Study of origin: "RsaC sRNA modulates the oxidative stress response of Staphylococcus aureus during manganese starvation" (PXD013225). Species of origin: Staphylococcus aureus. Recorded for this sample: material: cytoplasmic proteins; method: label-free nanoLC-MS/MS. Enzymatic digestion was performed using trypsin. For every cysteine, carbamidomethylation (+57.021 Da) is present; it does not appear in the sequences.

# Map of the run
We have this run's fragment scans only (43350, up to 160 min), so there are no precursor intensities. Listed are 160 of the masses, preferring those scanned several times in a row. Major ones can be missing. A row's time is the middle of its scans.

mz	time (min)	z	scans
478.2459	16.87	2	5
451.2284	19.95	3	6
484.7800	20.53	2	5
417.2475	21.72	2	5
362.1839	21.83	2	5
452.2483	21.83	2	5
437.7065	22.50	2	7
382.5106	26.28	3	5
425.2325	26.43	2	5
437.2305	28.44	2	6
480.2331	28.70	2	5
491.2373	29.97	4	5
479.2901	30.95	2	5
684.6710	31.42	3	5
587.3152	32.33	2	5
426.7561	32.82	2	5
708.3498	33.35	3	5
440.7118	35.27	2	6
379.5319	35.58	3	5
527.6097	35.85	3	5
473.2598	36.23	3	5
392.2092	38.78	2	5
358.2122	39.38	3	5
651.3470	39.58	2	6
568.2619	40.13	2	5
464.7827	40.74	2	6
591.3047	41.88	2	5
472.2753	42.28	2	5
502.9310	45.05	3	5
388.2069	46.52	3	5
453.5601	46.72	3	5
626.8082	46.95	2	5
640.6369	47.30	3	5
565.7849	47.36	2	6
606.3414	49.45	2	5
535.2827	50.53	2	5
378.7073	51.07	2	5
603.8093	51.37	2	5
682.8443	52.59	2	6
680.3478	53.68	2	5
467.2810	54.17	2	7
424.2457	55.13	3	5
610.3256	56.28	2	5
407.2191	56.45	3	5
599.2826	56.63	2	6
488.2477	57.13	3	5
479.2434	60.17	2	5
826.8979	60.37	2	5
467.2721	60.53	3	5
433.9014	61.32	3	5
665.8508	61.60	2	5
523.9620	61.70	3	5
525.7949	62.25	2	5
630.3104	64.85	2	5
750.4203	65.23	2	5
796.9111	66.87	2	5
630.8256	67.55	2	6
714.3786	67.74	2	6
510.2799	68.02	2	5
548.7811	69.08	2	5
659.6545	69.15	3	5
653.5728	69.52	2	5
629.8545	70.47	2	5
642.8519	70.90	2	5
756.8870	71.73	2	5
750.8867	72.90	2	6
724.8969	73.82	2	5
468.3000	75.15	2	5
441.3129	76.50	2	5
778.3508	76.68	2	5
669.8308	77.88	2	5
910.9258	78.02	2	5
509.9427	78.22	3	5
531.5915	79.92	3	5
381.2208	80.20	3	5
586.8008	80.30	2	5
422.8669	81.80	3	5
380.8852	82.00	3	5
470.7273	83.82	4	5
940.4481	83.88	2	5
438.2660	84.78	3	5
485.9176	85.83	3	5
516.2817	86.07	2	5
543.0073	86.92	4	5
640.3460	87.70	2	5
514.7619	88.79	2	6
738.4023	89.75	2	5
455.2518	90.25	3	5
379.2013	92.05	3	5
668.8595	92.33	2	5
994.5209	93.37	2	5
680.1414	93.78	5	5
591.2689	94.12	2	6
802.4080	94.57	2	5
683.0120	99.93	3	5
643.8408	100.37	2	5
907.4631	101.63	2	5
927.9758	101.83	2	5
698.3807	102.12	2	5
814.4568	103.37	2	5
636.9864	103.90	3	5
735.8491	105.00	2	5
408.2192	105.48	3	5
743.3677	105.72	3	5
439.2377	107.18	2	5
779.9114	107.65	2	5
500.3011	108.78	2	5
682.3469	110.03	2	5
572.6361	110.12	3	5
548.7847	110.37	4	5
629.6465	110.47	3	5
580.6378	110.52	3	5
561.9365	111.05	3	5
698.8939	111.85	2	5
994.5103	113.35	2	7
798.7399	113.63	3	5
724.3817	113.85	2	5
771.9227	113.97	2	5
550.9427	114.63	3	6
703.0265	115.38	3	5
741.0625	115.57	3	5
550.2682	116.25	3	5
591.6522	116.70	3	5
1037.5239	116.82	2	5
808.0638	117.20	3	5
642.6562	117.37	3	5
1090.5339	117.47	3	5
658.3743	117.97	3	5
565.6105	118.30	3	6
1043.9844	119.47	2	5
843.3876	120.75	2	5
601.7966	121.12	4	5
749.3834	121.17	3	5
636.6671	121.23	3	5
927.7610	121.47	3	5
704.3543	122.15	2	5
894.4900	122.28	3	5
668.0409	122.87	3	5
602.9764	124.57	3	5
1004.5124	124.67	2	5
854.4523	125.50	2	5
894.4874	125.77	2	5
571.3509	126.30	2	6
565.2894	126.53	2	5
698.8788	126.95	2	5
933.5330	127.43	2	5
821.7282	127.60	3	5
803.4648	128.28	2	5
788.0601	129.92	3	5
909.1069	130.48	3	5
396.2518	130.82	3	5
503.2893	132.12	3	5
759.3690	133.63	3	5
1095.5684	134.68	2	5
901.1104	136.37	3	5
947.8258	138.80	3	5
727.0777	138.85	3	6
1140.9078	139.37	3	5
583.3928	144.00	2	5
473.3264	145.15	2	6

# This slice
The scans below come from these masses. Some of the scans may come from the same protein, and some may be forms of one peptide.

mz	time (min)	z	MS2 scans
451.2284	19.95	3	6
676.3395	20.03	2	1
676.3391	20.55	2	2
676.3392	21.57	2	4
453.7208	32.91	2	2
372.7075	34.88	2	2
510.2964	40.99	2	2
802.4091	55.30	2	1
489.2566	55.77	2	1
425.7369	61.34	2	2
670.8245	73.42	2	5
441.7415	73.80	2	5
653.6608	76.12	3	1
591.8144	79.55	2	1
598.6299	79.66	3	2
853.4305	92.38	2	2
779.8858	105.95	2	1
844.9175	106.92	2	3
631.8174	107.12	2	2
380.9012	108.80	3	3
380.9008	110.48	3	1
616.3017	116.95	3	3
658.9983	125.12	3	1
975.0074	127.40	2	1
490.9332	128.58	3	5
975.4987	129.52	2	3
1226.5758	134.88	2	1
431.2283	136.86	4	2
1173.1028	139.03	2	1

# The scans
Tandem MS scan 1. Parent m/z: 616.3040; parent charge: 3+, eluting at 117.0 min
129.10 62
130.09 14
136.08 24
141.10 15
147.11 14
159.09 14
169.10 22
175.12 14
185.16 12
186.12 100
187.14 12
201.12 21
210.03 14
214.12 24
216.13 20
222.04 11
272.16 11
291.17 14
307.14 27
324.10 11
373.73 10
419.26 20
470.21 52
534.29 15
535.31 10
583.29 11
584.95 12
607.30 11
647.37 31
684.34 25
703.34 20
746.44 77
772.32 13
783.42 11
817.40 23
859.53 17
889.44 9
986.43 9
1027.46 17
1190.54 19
Peak identities:
147.11  y1
307.14  y2
470.21  y3
583.29  y4
684.34  y5
783.42  y6
1027.46  y8
1190.54  y9
703.34  y11++
817.40  y13++
214.12  b2
129.10  y1-H2O
130.09  y1-NH3
186.12  a2
201.12  int LS
216.13  int SK
324.10  int YC
136.08  imm Y
Hits:
1. NVDLSKYDEVTIYCK | 0.99
Probably mixed in: NPDQWMNTIVIDKGSK (3+, m/z 615.98): y3 291.17, y4 419.26, y5 534.29, y6 647.37, y7 746.44, y8 859.53

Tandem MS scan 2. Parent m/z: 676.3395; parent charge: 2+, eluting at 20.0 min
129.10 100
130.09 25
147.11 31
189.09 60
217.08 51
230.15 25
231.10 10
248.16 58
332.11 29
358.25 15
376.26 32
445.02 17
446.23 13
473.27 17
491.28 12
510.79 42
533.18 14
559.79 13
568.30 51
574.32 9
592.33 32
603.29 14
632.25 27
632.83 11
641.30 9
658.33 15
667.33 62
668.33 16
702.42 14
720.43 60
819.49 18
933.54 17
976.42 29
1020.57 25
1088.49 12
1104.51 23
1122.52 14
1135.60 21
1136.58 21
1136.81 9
Peak identities:
147.11  y1
248.16  y2
376.26  y3
491.28  y4
592.33  y5
720.43  y6
819.49  y7
933.54  y8
1020.57  y9
510.79  y9++
1135.60  y10
568.30  y10++
632.83  y11++
217.08  b2
332.11  b3
533.18  b5
632.25  b6
976.42  b9
1104.51  b10
603.29  b11++
129.10  y1-H2O
130.09  y1-NH3
230.15  y2-H2O
358.25  y3-H2O
473.27  y4-H2O
574.32  y5-H2O
702.42  y6-H2O
559.79  y10-NH3++
189.09  a2
667.33  prec-H2O++
446.23  int TDKT
Hits:
1. SEDSNVKTDKTK | 0.99

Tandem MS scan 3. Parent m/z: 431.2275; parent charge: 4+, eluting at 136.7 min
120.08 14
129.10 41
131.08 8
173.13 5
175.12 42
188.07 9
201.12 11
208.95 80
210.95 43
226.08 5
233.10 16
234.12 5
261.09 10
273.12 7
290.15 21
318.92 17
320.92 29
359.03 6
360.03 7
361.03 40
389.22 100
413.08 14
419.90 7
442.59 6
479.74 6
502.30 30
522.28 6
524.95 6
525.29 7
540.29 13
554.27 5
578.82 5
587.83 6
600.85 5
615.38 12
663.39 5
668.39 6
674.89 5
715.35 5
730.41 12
Peak identities:
175.12  y1
290.15  y2
389.22  y3
502.30  y4
730.41  y6
600.85  y10++
261.09  b2
554.27  b9++
273.12  y2-NH3
233.10  a2
120.08  imm F
Hits:
1. MENFDKVKDIIVDR | 0.99

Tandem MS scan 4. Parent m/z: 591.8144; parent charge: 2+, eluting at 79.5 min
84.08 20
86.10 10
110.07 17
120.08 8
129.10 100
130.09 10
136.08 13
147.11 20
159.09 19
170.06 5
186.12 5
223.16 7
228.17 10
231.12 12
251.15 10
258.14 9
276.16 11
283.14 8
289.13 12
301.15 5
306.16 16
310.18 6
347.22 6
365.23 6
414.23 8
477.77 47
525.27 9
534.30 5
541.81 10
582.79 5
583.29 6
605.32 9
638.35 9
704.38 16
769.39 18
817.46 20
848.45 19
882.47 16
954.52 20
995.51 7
Peak identities:
147.11  y1
310.18  y2
525.27  y4
638.35  y5
769.39  y6
882.47  y7
534.30  y9++
301.15  b3
414.23  b4
129.10  y1-H2O
130.09  y1-NH3
283.14  b3-H2O
583.29  prec-NH3++
84.08  imm K-NH3
86.10  imm L/I
136.08  imm Y
Hits:
1. N[Deamidated]GKLMLTNYK | 0.99

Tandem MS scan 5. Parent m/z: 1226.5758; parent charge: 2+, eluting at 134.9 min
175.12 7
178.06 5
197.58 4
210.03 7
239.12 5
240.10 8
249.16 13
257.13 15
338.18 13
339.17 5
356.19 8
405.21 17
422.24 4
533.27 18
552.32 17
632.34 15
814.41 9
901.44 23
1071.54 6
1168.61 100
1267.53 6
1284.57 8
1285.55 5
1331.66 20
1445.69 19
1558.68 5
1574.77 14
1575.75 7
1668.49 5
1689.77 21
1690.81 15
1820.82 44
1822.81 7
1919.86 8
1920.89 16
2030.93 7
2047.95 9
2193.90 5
Peak identities:
175.12  y1
338.18  y2
552.32  y4
814.41  y6
901.44  y7
1071.54  y9
1168.61  y10
1331.66  y11
1445.69  y12
1574.77  y13
1689.77  y14
1820.82  y15
2047.95  y17
405.21  b3
533.27  b4
632.34  b5
1284.57  b10
2030.93  y17-NH3
1267.53  b10-NH3
249.16  a2
257.13  int QQ
356.19  int QQV
Hits:
1. YIQQVMDENYPGISFDTIYR | 0.99

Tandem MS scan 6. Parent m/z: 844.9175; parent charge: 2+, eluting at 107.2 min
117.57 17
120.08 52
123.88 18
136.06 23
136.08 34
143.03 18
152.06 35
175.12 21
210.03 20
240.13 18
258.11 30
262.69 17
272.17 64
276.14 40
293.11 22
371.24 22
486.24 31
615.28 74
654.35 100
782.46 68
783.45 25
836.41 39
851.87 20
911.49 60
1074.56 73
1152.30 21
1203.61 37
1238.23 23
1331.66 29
Peak identities:
175.12  y1
272.17  y2
371.24  y3
654.35  y6
782.46  y7
911.49  y8
1074.56  y9
1203.61  y10
1331.66  y11
486.24  b4
615.28  b5
836.41  prec-NH3++
258.11  int QE
276.14  int FQ
293.11  int EY
120.08  imm F
136.08  imm Y
Hits:
1. [Gln->pyro-Glu]-QVFQEYEKGPEVPR | 0.99

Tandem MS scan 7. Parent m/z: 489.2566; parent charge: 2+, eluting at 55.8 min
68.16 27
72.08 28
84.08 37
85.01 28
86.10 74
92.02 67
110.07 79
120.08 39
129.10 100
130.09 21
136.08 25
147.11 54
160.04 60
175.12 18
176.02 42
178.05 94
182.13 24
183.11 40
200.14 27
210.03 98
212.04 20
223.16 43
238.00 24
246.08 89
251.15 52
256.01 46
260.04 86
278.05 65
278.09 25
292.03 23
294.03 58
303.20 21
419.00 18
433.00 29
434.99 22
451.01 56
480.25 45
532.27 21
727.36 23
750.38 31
Peak identities:
147.11  y1
727.36  y7
251.15  b2
129.10  y1-H2O
130.09  y1-NH3
223.16  a2
480.25  prec-H2O++
84.08  imm K-NH3
86.10  imm L/I
110.07  imm H
120.08  imm F
Hits:
1. HLTGTFSSK | 0.90

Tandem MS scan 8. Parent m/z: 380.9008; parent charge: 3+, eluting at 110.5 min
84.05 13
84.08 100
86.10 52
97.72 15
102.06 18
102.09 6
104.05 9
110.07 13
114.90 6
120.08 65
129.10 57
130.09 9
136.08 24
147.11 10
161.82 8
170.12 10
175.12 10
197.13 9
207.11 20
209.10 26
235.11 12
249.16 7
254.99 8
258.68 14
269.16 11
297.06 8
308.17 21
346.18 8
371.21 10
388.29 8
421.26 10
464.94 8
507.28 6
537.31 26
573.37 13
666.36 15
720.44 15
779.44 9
Peak identities:
147.11  y1
388.29  y3
258.68  y5++
573.37  y6
720.44  y7
209.10  b2
308.17  b3
421.26  b4
129.10  y1-H2O
130.09  y1-NH3
84.08  imm K-NH3
86.10  imm L/I
110.07  imm H
120.08  imm F
Hits:
1. AHVIFGGAKLK | 0.99

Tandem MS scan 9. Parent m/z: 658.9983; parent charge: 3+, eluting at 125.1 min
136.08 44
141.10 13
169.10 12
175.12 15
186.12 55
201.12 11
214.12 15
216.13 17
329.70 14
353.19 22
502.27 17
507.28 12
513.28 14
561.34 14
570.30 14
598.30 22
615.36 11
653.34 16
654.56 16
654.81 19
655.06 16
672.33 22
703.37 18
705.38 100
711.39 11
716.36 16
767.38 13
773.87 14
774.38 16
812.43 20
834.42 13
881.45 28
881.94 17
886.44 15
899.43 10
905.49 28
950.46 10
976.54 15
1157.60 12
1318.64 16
Relative to scan 1, the neutral mass is about 128.08 Da heavier. Shared peaks include that scan's b2. Shifted by that mass, divided by the ion's charge: scan 1's y3 to 598.30 (y4 here), y5 to 812.43 (y6 here), y9 to 1318.64 (y10 here), y11++ to 767.38 (y12++ here), y13++ to 881.45 (y14++ here).
Peak identities:
598.30  y4
711.39  y5
812.43  y6
1318.64  y10
767.38  y12++
881.45  y14++
214.12  b2
186.12  a2
136.08  imm Y
Hits:
1. NVDLSKYDEVTIYCKK | 0.90

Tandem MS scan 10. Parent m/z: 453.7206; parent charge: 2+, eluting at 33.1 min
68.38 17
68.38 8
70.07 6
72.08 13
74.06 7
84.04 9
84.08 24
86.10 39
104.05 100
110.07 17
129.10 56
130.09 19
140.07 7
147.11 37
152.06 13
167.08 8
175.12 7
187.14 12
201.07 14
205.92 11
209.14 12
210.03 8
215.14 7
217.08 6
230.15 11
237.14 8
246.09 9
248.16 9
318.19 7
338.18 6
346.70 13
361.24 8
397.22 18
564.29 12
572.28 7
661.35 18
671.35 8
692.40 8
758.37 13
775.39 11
Peak identities:
147.11  y1
661.35  y6
775.39  y7
246.09  b2
129.10  y1-H2O
130.09  y1-NH3
758.37  y7-NH3
74.06  imm T
84.08  imm K-NH3
86.10  imm L/I
104.05  imm M
Hits:
1. MNTNDAIK | 0.90

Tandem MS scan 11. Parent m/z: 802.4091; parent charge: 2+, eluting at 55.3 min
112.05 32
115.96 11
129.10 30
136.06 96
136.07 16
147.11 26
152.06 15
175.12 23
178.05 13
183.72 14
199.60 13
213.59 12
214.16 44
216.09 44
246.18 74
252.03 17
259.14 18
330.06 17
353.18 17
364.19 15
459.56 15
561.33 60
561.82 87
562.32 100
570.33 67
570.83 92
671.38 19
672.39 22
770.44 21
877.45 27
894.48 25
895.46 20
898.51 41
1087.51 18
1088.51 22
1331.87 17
Peak identities: none made
Hits: unassigned

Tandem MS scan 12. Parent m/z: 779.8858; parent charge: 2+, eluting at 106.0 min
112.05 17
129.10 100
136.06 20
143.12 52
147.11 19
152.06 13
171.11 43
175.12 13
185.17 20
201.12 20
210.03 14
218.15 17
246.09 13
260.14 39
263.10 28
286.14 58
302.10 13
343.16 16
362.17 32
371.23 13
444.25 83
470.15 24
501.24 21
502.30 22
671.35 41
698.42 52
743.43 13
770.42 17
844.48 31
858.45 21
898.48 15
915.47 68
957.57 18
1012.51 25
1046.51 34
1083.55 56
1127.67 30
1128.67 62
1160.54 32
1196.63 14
Peak identities:
147.11  y1
218.15  y2
502.30  y5
698.42  y7
858.45  y8
915.47  y9
1046.51  y10
171.11  b2
286.14  b3
129.10  y1-H2O
201.12  y2-NH3
143.12  a2
343.16  int DLN
Hits:
1. GIDLNMGCPVANVAK | 0.90
Probably mixed in: FDVIANQVGINPDR (2+, m/z 779.40): y1 175.12, b2 263.10, b3 362.17, y4 501.24, y6 671.35, y7 770.42, y8 898.48, y9 1012.51, y10 1083.55, y11 1196.63

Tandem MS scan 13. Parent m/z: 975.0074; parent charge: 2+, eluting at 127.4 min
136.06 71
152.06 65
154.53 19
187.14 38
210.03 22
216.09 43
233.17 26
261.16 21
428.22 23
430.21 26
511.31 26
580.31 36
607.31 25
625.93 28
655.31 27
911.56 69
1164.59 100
Peak identities:
580.31  y5
1164.59  y11
430.21  b4
655.31  b6-NH3
Hits:
1. MINALEIPTEGTVYVNGK | 0.60

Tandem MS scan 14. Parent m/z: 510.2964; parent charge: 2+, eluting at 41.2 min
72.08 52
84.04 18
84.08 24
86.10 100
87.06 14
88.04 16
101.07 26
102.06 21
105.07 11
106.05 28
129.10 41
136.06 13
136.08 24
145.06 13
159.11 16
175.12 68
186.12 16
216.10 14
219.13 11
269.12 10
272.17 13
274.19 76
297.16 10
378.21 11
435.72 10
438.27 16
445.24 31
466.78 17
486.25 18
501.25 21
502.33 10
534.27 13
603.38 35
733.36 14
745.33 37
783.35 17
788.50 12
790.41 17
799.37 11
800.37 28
Peak identities:
175.12  y1
502.33  y4
603.38  y5
788.50  y7
438.27  y8++
466.78  y9++
145.06  b2
84.08  imm K-NH3
86.10  imm L/I
Hits:
1. SGSGKTTLLR | 0.99

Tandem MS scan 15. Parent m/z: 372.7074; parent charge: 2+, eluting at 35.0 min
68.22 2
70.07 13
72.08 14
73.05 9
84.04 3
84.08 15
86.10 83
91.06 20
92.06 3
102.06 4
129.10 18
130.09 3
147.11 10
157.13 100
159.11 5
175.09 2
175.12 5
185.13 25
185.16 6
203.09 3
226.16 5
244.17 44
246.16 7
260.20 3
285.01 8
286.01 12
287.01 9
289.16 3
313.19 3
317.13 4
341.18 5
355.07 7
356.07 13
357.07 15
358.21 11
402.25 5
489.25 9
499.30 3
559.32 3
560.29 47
Peak identities:
147.11  y1
244.17  y2
358.21  y3
489.25  y4
560.29  y5
185.13  b2
129.10  y1-H2O
130.09  y1-NH3
226.16  y2-H2O
341.18  y3-NH3
157.13  a2
175.09  int AM-CO
203.09  int AM
317.13  int AMN
70.07  imm P
84.08  imm K-NH3
86.10  imm L/I
Hits:
1. ALAMNPK | 0.99

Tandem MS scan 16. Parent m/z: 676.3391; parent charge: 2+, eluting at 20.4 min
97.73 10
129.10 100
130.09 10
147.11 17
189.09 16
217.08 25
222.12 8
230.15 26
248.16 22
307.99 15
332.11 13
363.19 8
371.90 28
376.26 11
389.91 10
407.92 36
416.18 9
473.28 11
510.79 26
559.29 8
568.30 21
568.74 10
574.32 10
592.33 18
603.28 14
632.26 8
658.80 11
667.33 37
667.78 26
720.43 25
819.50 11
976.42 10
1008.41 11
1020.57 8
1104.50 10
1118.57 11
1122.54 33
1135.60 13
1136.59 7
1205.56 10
Same precursor as scan 2 and at about the same time. The peaks in common include scan 2's y3, y5, y6, y7, y9, y9++, y10 and y10++.
Peak identities:
147.11  y1
248.16  y2
376.26  y3
592.33  y5
720.43  y6
819.50  y7
1020.57  y9
510.79  y9++
1135.60  y10
568.30  y10++
217.08  b2
332.11  b3
632.26  b6
976.42  b9
1205.56  b11
129.10  y1-H2O
130.09  y1-NH3
230.15  y2-H2O
473.28  y4-H2O
574.32  y5-H2O
1118.57  y10-NH3
559.29  y10-H2O++
189.09  a2
667.33  prec-H2O++
416.18  int DSNV
Hits:
1. SEDSNVKTDKTK | 0.99

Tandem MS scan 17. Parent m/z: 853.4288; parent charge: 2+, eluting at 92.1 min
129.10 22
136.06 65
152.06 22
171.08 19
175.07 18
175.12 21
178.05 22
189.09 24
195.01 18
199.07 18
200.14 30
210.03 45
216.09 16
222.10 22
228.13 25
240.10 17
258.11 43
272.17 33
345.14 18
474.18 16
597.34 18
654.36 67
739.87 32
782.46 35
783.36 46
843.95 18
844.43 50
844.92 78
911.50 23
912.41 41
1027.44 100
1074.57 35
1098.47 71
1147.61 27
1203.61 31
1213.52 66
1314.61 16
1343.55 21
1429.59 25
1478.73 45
Against scan 6, this peptide measures about 17.02 Da heavier. Recurring here: scan 6's y1, y2, y6, y7, y8, y9 and y10.
Peak identities:
175.12  y1
272.17  y2
597.34  y5
654.36  y6
782.46  y7
911.50  y8
1074.57  y9
1203.61  y10
1478.73  y12
739.87  y12++
228.13  b2
1314.61  y11-NH3
200.14  a2
844.43  prec-H2O++
844.92  prec-NH3++
Hits:
1. QVFQEYEKGPEVPR | 0.99

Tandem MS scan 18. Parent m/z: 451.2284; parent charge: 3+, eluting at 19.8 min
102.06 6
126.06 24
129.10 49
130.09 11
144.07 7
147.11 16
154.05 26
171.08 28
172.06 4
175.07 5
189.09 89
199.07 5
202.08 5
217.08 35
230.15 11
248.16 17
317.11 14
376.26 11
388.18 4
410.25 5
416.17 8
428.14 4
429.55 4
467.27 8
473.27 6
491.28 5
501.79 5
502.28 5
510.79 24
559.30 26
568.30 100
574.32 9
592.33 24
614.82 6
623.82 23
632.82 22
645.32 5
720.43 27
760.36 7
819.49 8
The same neutral mass as scan 16, in a different charge state. Recurring here: that scan's y1, y2, y3, y5, y6, y7, y9++ and y10++.
Peak identities:
147.11  y1
248.16  y2
376.26  y3
491.28  y4
592.33  y5
720.43  y6
819.49  y7
410.25  y7++
467.27  y8++
510.79  y9++
568.30  y10++
632.82  y11++
217.08  b2
760.36  b7
129.10  y1-H2O
130.09  y1-NH3
230.15  y2-H2O
473.27  y4-H2O
574.32  y5-H2O
501.79  y9-H2O++
502.28  y9-NH3++
559.30  y10-H2O++
623.82  y11-H2O++
199.07  b2-H2O
189.09  a2
202.08  int SN
317.11  int DSN
102.06  imm E
Hits:
1. SEDSNVKTDKTK | 0.99

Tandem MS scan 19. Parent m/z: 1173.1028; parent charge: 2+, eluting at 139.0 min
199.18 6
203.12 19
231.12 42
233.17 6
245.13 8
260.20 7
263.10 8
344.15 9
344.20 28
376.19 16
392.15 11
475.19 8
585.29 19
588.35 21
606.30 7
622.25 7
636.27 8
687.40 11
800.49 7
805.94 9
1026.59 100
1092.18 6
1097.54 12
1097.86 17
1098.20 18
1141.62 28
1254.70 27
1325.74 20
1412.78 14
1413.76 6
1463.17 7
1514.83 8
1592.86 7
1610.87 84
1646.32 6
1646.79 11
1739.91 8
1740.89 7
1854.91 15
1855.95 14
Peak identities:
260.20  y2
687.40  y6
800.49  y7
1026.59  y9
1141.62  y10
1254.70  y11
1325.74  y12
1412.78  y13
1610.87  y15
805.94  y15++
1739.91  y16
231.12  b2
344.20  b3
606.30  b5
1592.86  y15-H2O
203.12  a2
245.13  int ML
263.10  int FD
376.19  int LFD
392.15  int FDE
585.29  int PTSALD
Hits:
1. VMLFDEPTSALDPELVNDVLK | 0.99

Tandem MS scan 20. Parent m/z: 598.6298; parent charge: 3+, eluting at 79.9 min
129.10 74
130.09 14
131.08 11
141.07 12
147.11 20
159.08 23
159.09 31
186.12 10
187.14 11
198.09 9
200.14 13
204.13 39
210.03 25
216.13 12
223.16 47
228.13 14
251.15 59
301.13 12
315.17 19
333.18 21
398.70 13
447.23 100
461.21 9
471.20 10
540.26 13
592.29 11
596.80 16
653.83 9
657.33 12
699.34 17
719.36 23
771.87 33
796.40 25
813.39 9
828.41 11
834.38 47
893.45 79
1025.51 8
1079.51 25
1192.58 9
Peak identities:
147.11  y1
204.13  y2
333.18  y3
719.36  y7
834.38  y8
771.87  y15++
828.41  y16++
251.15  b2
657.33  b6
129.10  y1-H2O
130.09  y1-NH3
186.12  y2-H2O
315.17  y3-H2O
813.39  b8-H2O
223.16  a2
592.29  prec-H2O+++
Hits:
1. HLTGTFSSKN[Deamidated]GETVEGK at M+1 | 0.90

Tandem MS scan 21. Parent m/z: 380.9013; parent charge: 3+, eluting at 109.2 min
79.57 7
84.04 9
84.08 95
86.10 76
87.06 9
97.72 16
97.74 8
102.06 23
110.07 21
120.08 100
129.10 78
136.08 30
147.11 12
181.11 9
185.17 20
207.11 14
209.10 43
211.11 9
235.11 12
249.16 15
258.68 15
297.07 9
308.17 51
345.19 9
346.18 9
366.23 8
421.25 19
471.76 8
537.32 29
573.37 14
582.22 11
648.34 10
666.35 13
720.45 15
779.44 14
The same precursor as scan 8. Shared peaks include that scan's b2, b3, b4, y1, y5++, y6 and y7.
Peak identities:
147.11  y1
258.68  y5++
573.37  y6
720.45  y7
209.10  b2
308.17  b3
421.25  b4
129.10  y1-H2O
181.11  a2
84.08  imm K-NH3
86.10  imm L/I
110.07  imm H
120.08  imm F
Hits:
1. AHVIFGGAKLK | 0.99

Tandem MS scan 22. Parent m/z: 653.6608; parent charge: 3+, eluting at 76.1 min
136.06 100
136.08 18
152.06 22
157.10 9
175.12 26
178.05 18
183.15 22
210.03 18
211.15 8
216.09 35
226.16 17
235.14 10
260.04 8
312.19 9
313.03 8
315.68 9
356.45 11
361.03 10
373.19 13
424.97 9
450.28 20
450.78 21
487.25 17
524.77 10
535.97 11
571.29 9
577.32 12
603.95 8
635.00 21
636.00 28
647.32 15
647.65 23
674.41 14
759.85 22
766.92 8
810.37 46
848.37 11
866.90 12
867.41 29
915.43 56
Peak identities:
175.12  y1
315.68  y5++
373.19  y6++
487.25  y8++
759.85  y13++
810.37  y14++
866.90  y15++
915.43  y16++
226.16  b2
647.32  prec-H2O+++
647.65  prec-NH3+++
312.19  int PIT
Hits:
1. KPITATEEDLDDNNRAR at M+1 | 0.99

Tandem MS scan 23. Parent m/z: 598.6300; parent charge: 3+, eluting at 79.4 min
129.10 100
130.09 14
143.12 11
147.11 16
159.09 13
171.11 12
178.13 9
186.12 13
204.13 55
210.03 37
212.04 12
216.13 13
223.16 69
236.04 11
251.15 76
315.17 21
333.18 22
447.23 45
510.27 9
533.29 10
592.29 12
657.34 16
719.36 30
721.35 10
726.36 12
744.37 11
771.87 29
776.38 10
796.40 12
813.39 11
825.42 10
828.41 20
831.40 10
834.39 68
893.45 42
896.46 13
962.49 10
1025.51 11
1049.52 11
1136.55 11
Peak identities:
147.11  y1
204.13  y2
333.18  y3
533.29  y5
719.36  y7
834.39  y8
962.49  y9
1049.52  y10
1136.55  y11
721.35  y14++
771.87  y15++
828.41  y16++
251.15  b2
510.27  b5
657.34  b6
744.37  b7
831.40  b8
129.10  y1-H2O
130.09  y1-NH3
186.12  y2-H2O
315.17  y3-H2O
726.36  b7-H2O
813.39  b8-H2O
223.16  a2
592.29  prec-H2O+++
216.13  int SK
Hits:
1. HLTGTFSSKN[Deamidated]GETVEGK at M+1 | 0.90

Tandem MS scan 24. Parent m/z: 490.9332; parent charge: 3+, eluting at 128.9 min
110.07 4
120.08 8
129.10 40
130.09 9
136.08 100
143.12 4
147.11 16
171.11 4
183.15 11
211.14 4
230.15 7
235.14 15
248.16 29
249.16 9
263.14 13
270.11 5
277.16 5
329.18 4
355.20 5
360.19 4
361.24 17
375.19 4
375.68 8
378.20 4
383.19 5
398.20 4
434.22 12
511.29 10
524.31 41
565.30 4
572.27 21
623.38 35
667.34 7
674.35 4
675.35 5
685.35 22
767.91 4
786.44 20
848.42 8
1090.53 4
Peak identities:
147.11  y1
248.16  y2
361.24  y3
524.31  y4
623.38  y5
786.44  y6
360.19  b4
572.27  b6
685.35  b7
848.42  b8
129.10  y1-H2O
130.09  y1-NH3
230.15  y2-H2O
667.34  b7-H2O
235.14  int YV-CO
249.16  int LY-CO
263.14  int YV
270.11  int GPD
277.16  int LY
378.20  int YLT
383.19  int GPDL
398.20  int KGPD
136.08  imm Y
Hits:
1. SSKGPDLYVYLTK | 0.99

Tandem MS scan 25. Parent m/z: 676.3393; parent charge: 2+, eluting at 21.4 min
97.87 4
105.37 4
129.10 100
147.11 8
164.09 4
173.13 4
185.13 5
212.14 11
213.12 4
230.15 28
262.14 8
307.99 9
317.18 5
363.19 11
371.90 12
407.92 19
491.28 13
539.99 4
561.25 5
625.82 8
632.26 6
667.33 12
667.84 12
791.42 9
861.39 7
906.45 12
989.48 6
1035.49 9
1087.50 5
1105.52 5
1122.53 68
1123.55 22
Peak identities:
147.11  y1
262.14  y2
363.19  y3
491.28  y4
791.42  y7
906.45  y8
1035.49  y9
1122.53  y10
625.82  y11++
230.15  b2
317.18  b3
561.25  b5
861.39  b8
129.10  y1-H2O
212.14  b2-H2O
213.12  b2-NH3
667.33  prec-H2O++
667.84  prec-H2O++ 13C
Hits:
1. TKSEDSNVKTDK | 0.99

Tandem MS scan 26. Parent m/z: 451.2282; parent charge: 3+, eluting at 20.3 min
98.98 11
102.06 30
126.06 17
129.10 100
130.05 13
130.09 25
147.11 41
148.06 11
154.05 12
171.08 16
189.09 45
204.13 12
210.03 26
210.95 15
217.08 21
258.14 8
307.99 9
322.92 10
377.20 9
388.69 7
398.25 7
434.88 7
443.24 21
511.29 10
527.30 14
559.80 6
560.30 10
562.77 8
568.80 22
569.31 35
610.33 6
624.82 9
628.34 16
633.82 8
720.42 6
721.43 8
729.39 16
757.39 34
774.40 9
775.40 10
The same precursor as scan 18. Recurring here: that scan's b2, y1 and y6.
Peak identities:
147.11  y1
720.42  y6
217.08  b2
129.10  y1-H2O
130.09  y1-NH3
559.80  y10-NH3++
189.09  a2
102.06  imm E
Hits:
1. SEDSNVKTDKTK | 0.90

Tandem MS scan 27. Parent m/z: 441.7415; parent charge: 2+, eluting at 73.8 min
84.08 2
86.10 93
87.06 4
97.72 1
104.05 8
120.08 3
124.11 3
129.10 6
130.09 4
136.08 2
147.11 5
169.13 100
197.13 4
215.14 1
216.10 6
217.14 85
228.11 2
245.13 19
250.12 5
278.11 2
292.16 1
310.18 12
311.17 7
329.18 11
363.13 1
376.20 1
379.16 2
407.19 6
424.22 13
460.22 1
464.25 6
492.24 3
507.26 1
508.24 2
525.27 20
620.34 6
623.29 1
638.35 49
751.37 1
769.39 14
Relative to scan 4, this peptide measures about 300.15 Da lighter. The peaks in common include scan 4's y1, y2, y4, y5 and y6.
Peak identities:
147.11  y1
310.18  y2
424.22  y3
525.27  y4
638.35  y5
769.39  y6
245.13  b2
129.10  y1-H2O
130.09  y1-NH3
292.16  y2-H2O
407.19  y3-NH3
507.26  y4-H2O
508.24  y4-NH3
620.34  y5-H2O
376.20  y6-H2O++
217.14  a2
197.13  int LT-H2O
215.14  int LT
216.10  int TN
250.12  int NY-CO
278.11  int NY
311.17  int LTN-H2O
329.18  int LTN
379.16  int TNY
460.22  int MLTN
492.24  int LTNY
84.08  imm K-NH3
86.10  imm L/I
87.06  imm N
104.05  imm M
136.08  imm Y
Hits:
1. LMLTNYK | 0.99

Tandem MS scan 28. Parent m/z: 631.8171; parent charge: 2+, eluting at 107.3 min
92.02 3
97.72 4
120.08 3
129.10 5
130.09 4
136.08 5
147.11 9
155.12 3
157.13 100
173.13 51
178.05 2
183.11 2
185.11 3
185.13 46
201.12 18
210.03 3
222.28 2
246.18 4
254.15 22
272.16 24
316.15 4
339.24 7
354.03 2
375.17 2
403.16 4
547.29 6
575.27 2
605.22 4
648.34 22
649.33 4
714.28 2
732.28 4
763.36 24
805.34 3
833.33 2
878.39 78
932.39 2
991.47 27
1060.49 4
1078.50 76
Peak identities: none made
Hits: none found

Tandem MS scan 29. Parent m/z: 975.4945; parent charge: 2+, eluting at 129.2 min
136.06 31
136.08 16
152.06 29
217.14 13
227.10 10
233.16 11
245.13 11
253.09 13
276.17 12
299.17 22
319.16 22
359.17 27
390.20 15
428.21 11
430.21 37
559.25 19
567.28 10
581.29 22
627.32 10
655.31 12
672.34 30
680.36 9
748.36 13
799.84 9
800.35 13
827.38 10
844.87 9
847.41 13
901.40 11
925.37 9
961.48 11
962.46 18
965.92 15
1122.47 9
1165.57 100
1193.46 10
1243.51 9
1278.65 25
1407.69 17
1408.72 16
Peak identities:
319.16  y3
581.29  y5
680.36  y6
1165.57  y11
1278.65  y12
1407.69  y13
245.13  b2
359.17  b3
430.21  b4
672.34  b6
655.31  b6-NH3
217.14  a2
299.17  int INA
428.21  int NALE
136.08  imm Y
Hits:
1. MINALEIPTEGTVYVDGK | 0.99

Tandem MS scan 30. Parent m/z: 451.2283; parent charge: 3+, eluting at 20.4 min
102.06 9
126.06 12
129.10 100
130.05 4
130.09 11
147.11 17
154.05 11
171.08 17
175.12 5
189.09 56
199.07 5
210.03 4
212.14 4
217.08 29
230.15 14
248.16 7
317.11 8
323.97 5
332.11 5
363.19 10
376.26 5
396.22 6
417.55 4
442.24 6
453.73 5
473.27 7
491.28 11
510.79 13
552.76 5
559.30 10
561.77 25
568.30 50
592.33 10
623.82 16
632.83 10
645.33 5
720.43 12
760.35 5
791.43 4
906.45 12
Same precursor as scan 18. Recurring here: that scan's y2, y3, y4, y5, y6, y9++, y10++ and y11++.
Peak identities:
147.11  y1
248.16  y2
376.26  y3
491.28  y4
592.33  y5
720.43  y6
510.79  y9++
568.30  y10++
632.83  y11++
217.08  b2
332.11  b3
760.35  b7
552.76  b10++
129.10  y1-H2O
130.09  y1-NH3
230.15  y2-H2O
473.27  y4-H2O
559.30  y10-H2O++
623.82  y11-H2O++
199.07  b2-H2O
189.09  a2
317.11  int DSN
102.06  imm E
Hits:
1. SEDSNVKTDKTK | 0.90

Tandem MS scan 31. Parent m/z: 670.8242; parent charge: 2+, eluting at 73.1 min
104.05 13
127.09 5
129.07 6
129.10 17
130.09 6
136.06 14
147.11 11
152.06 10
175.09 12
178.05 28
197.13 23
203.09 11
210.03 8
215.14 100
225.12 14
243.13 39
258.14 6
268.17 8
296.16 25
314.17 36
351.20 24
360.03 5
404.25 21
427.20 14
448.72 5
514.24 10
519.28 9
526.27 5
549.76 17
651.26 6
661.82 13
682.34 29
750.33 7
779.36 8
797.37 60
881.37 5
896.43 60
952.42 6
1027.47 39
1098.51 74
Peak identities:
147.11  y1
404.25  y3
519.28  y4
682.34  y5
797.37  y6
896.43  y7
448.72  y7++
1027.47  y8
514.24  y8++
1098.51  y9
549.76  y9++
243.13  b2
314.17  b3
129.10  y1-H2O
130.09  y1-NH3
258.14  y2-H2O
779.36  y6-H2O
225.12  b2-H2O
296.16  b3-H2O
427.20  b4-H2O
526.27  b5-H2O
215.14  a2
661.82  prec-H2O++
175.09  int AM-CO
203.09  int AM
104.05  imm M
Hits:
1. EIAMVDYDKEK | 0.99

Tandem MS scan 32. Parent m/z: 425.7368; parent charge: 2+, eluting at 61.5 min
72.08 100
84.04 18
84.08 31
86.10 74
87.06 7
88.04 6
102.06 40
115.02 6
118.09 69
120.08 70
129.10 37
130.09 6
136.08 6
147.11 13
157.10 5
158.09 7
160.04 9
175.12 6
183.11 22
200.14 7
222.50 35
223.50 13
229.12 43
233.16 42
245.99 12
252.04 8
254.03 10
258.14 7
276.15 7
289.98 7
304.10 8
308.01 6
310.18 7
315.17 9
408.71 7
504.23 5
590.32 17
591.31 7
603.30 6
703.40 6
Peak identities:
147.11  y1
276.15  y2
590.32  y5
703.40  y6
129.10  y1-H2O
130.09  y1-NH3
258.14  y2-H2O
233.16  a2
315.17  int INS
84.04  imm E-H2O
84.08  imm K-NH3
86.10  imm L/I
87.06  imm N
102.06  imm E
120.08  imm F
Hits:
1. FINSLEK | 0.98

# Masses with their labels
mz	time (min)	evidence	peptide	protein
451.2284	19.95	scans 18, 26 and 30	SEDSNVKTDKTK	DM13 domain-containing protein (Q83TG5)
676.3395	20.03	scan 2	SEDSNVKTDKTK	DM13 domain-containing protein (Q83TG5)
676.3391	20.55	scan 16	SEDSNVKTDKTK	DM13 domain-containing protein (Q83TG5)
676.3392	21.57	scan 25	TKSEDSNVKTDK	DM13 domain-containing protein (Q83TG5)
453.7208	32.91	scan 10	MNTNDAIK	fur
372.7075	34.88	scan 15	ALAMNPK	Amino acid ABC transporter ATP-binding protein (A0A7Z1SC00)
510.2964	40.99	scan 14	SGSGKTTLLR	Amino acid ABC transporter ATP-binding protein (A0A7Z1SC00)
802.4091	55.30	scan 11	unassigned	-
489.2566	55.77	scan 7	HLTGTFSSK	DM13 domain-containing protein (Q83TG5)
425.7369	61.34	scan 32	FINSLEK	acpP
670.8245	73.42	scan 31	EIAMVDYDKEK	DM13 domain-containing protein (Q83TG5)
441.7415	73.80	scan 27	LMLTNYK	DM13 domain-containing protein (Q83TG5)
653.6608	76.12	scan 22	KPITATEEDLDDNNRAR at M+1	rsmH
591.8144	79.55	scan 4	N[Deamidated]GKLMLTNYK	DM13 domain-containing protein (Q83TG5)
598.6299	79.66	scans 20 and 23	HLTGTFSSKN[Deamidated]GETVEGK at M+1	DM13 domain-containing protein (Q83TG5)
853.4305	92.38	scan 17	QVFQEYEKGPEVPR	rsmH
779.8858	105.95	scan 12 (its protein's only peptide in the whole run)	GIDLNMGCPVANVAK	dus (rests on one peptide)
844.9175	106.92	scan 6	[Gln->pyro-Glu]-QVFQEYEKGPEVPR	rsmH
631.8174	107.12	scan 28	unassigned	-
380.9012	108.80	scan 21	AHVIFGGAKLK	DM13 domain-containing protein (Q83TG5)
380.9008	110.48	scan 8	AHVIFGGAKLK	DM13 domain-containing protein (Q83TG5)
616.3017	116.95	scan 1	NVDLSKYDEVTIYCK	DM13 domain-containing protein (Q83TG5)
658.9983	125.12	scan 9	NVDLSKYDEVTIYCKK	DM13 domain-containing protein (Q83TG5)
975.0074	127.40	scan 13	MINALEIPTEGTVYVNGK (uncertain)	Amino acid ABC transporter ATP-binding protein (A0A7Z1SC00), if the peptide is right
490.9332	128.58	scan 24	SSKGPDLYVYLTK	DM13 domain-containing protein (Q83TG5)
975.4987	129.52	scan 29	MINALEIPTEGTVYVDGK	Amino acid ABC transporter ATP-binding protein (A0A7Z1SC00) (or a close relative)
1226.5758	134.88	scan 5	YIQQVMDENYPGISFDTIYR	fur
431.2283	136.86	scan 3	MENFDKVKDIIVDR	acpP
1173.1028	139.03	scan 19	VMLFDEPTSALDPELVNDVLK	Amino acid ABC transporter ATP-binding protein (A0A7Z1SC00)

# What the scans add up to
- Scans 1, 2, 4, 7, 8, 9, 16, 18, 20, 21, 23, 24, 25, 26, 27, 30 and 31: 11 peptides of DM13 domain-containing protein (ACR79_05695, Q83TG5). These scans cover residues 37-67, 72-94, 103-113 and 120-146 of its 146 residues.
- Scans 3 and 32: 2 peptides of Acyl carrier protein (acpP, P0A001). These scans cover residues 1-14 and 71-77 of its 77 residues.
- Scans 5 and 10: 2 peptides of Ferric uptake regulation protein (fur, P0C1Q1). These scans cover residues 1-8 and 39-58 of its 136 residues.
- Scans 6, 17 and 22: 2 peptides of Ribosomal RNA small subunit methyltransferase H (rsmH, P60485). These scans cover residues 252-265 and 284-300 of its 311 residues.
- Scans 14, 15, 19 and 29: 4 peptides of Amino acid ABC transporter ATP-binding protein (CV021_14585, A0A7Z1SC00). These scans cover residues 36-63 and 151-178 of its 243 residues. 1 of the peptides could also come from a close relative. Scan 13 may belong here too.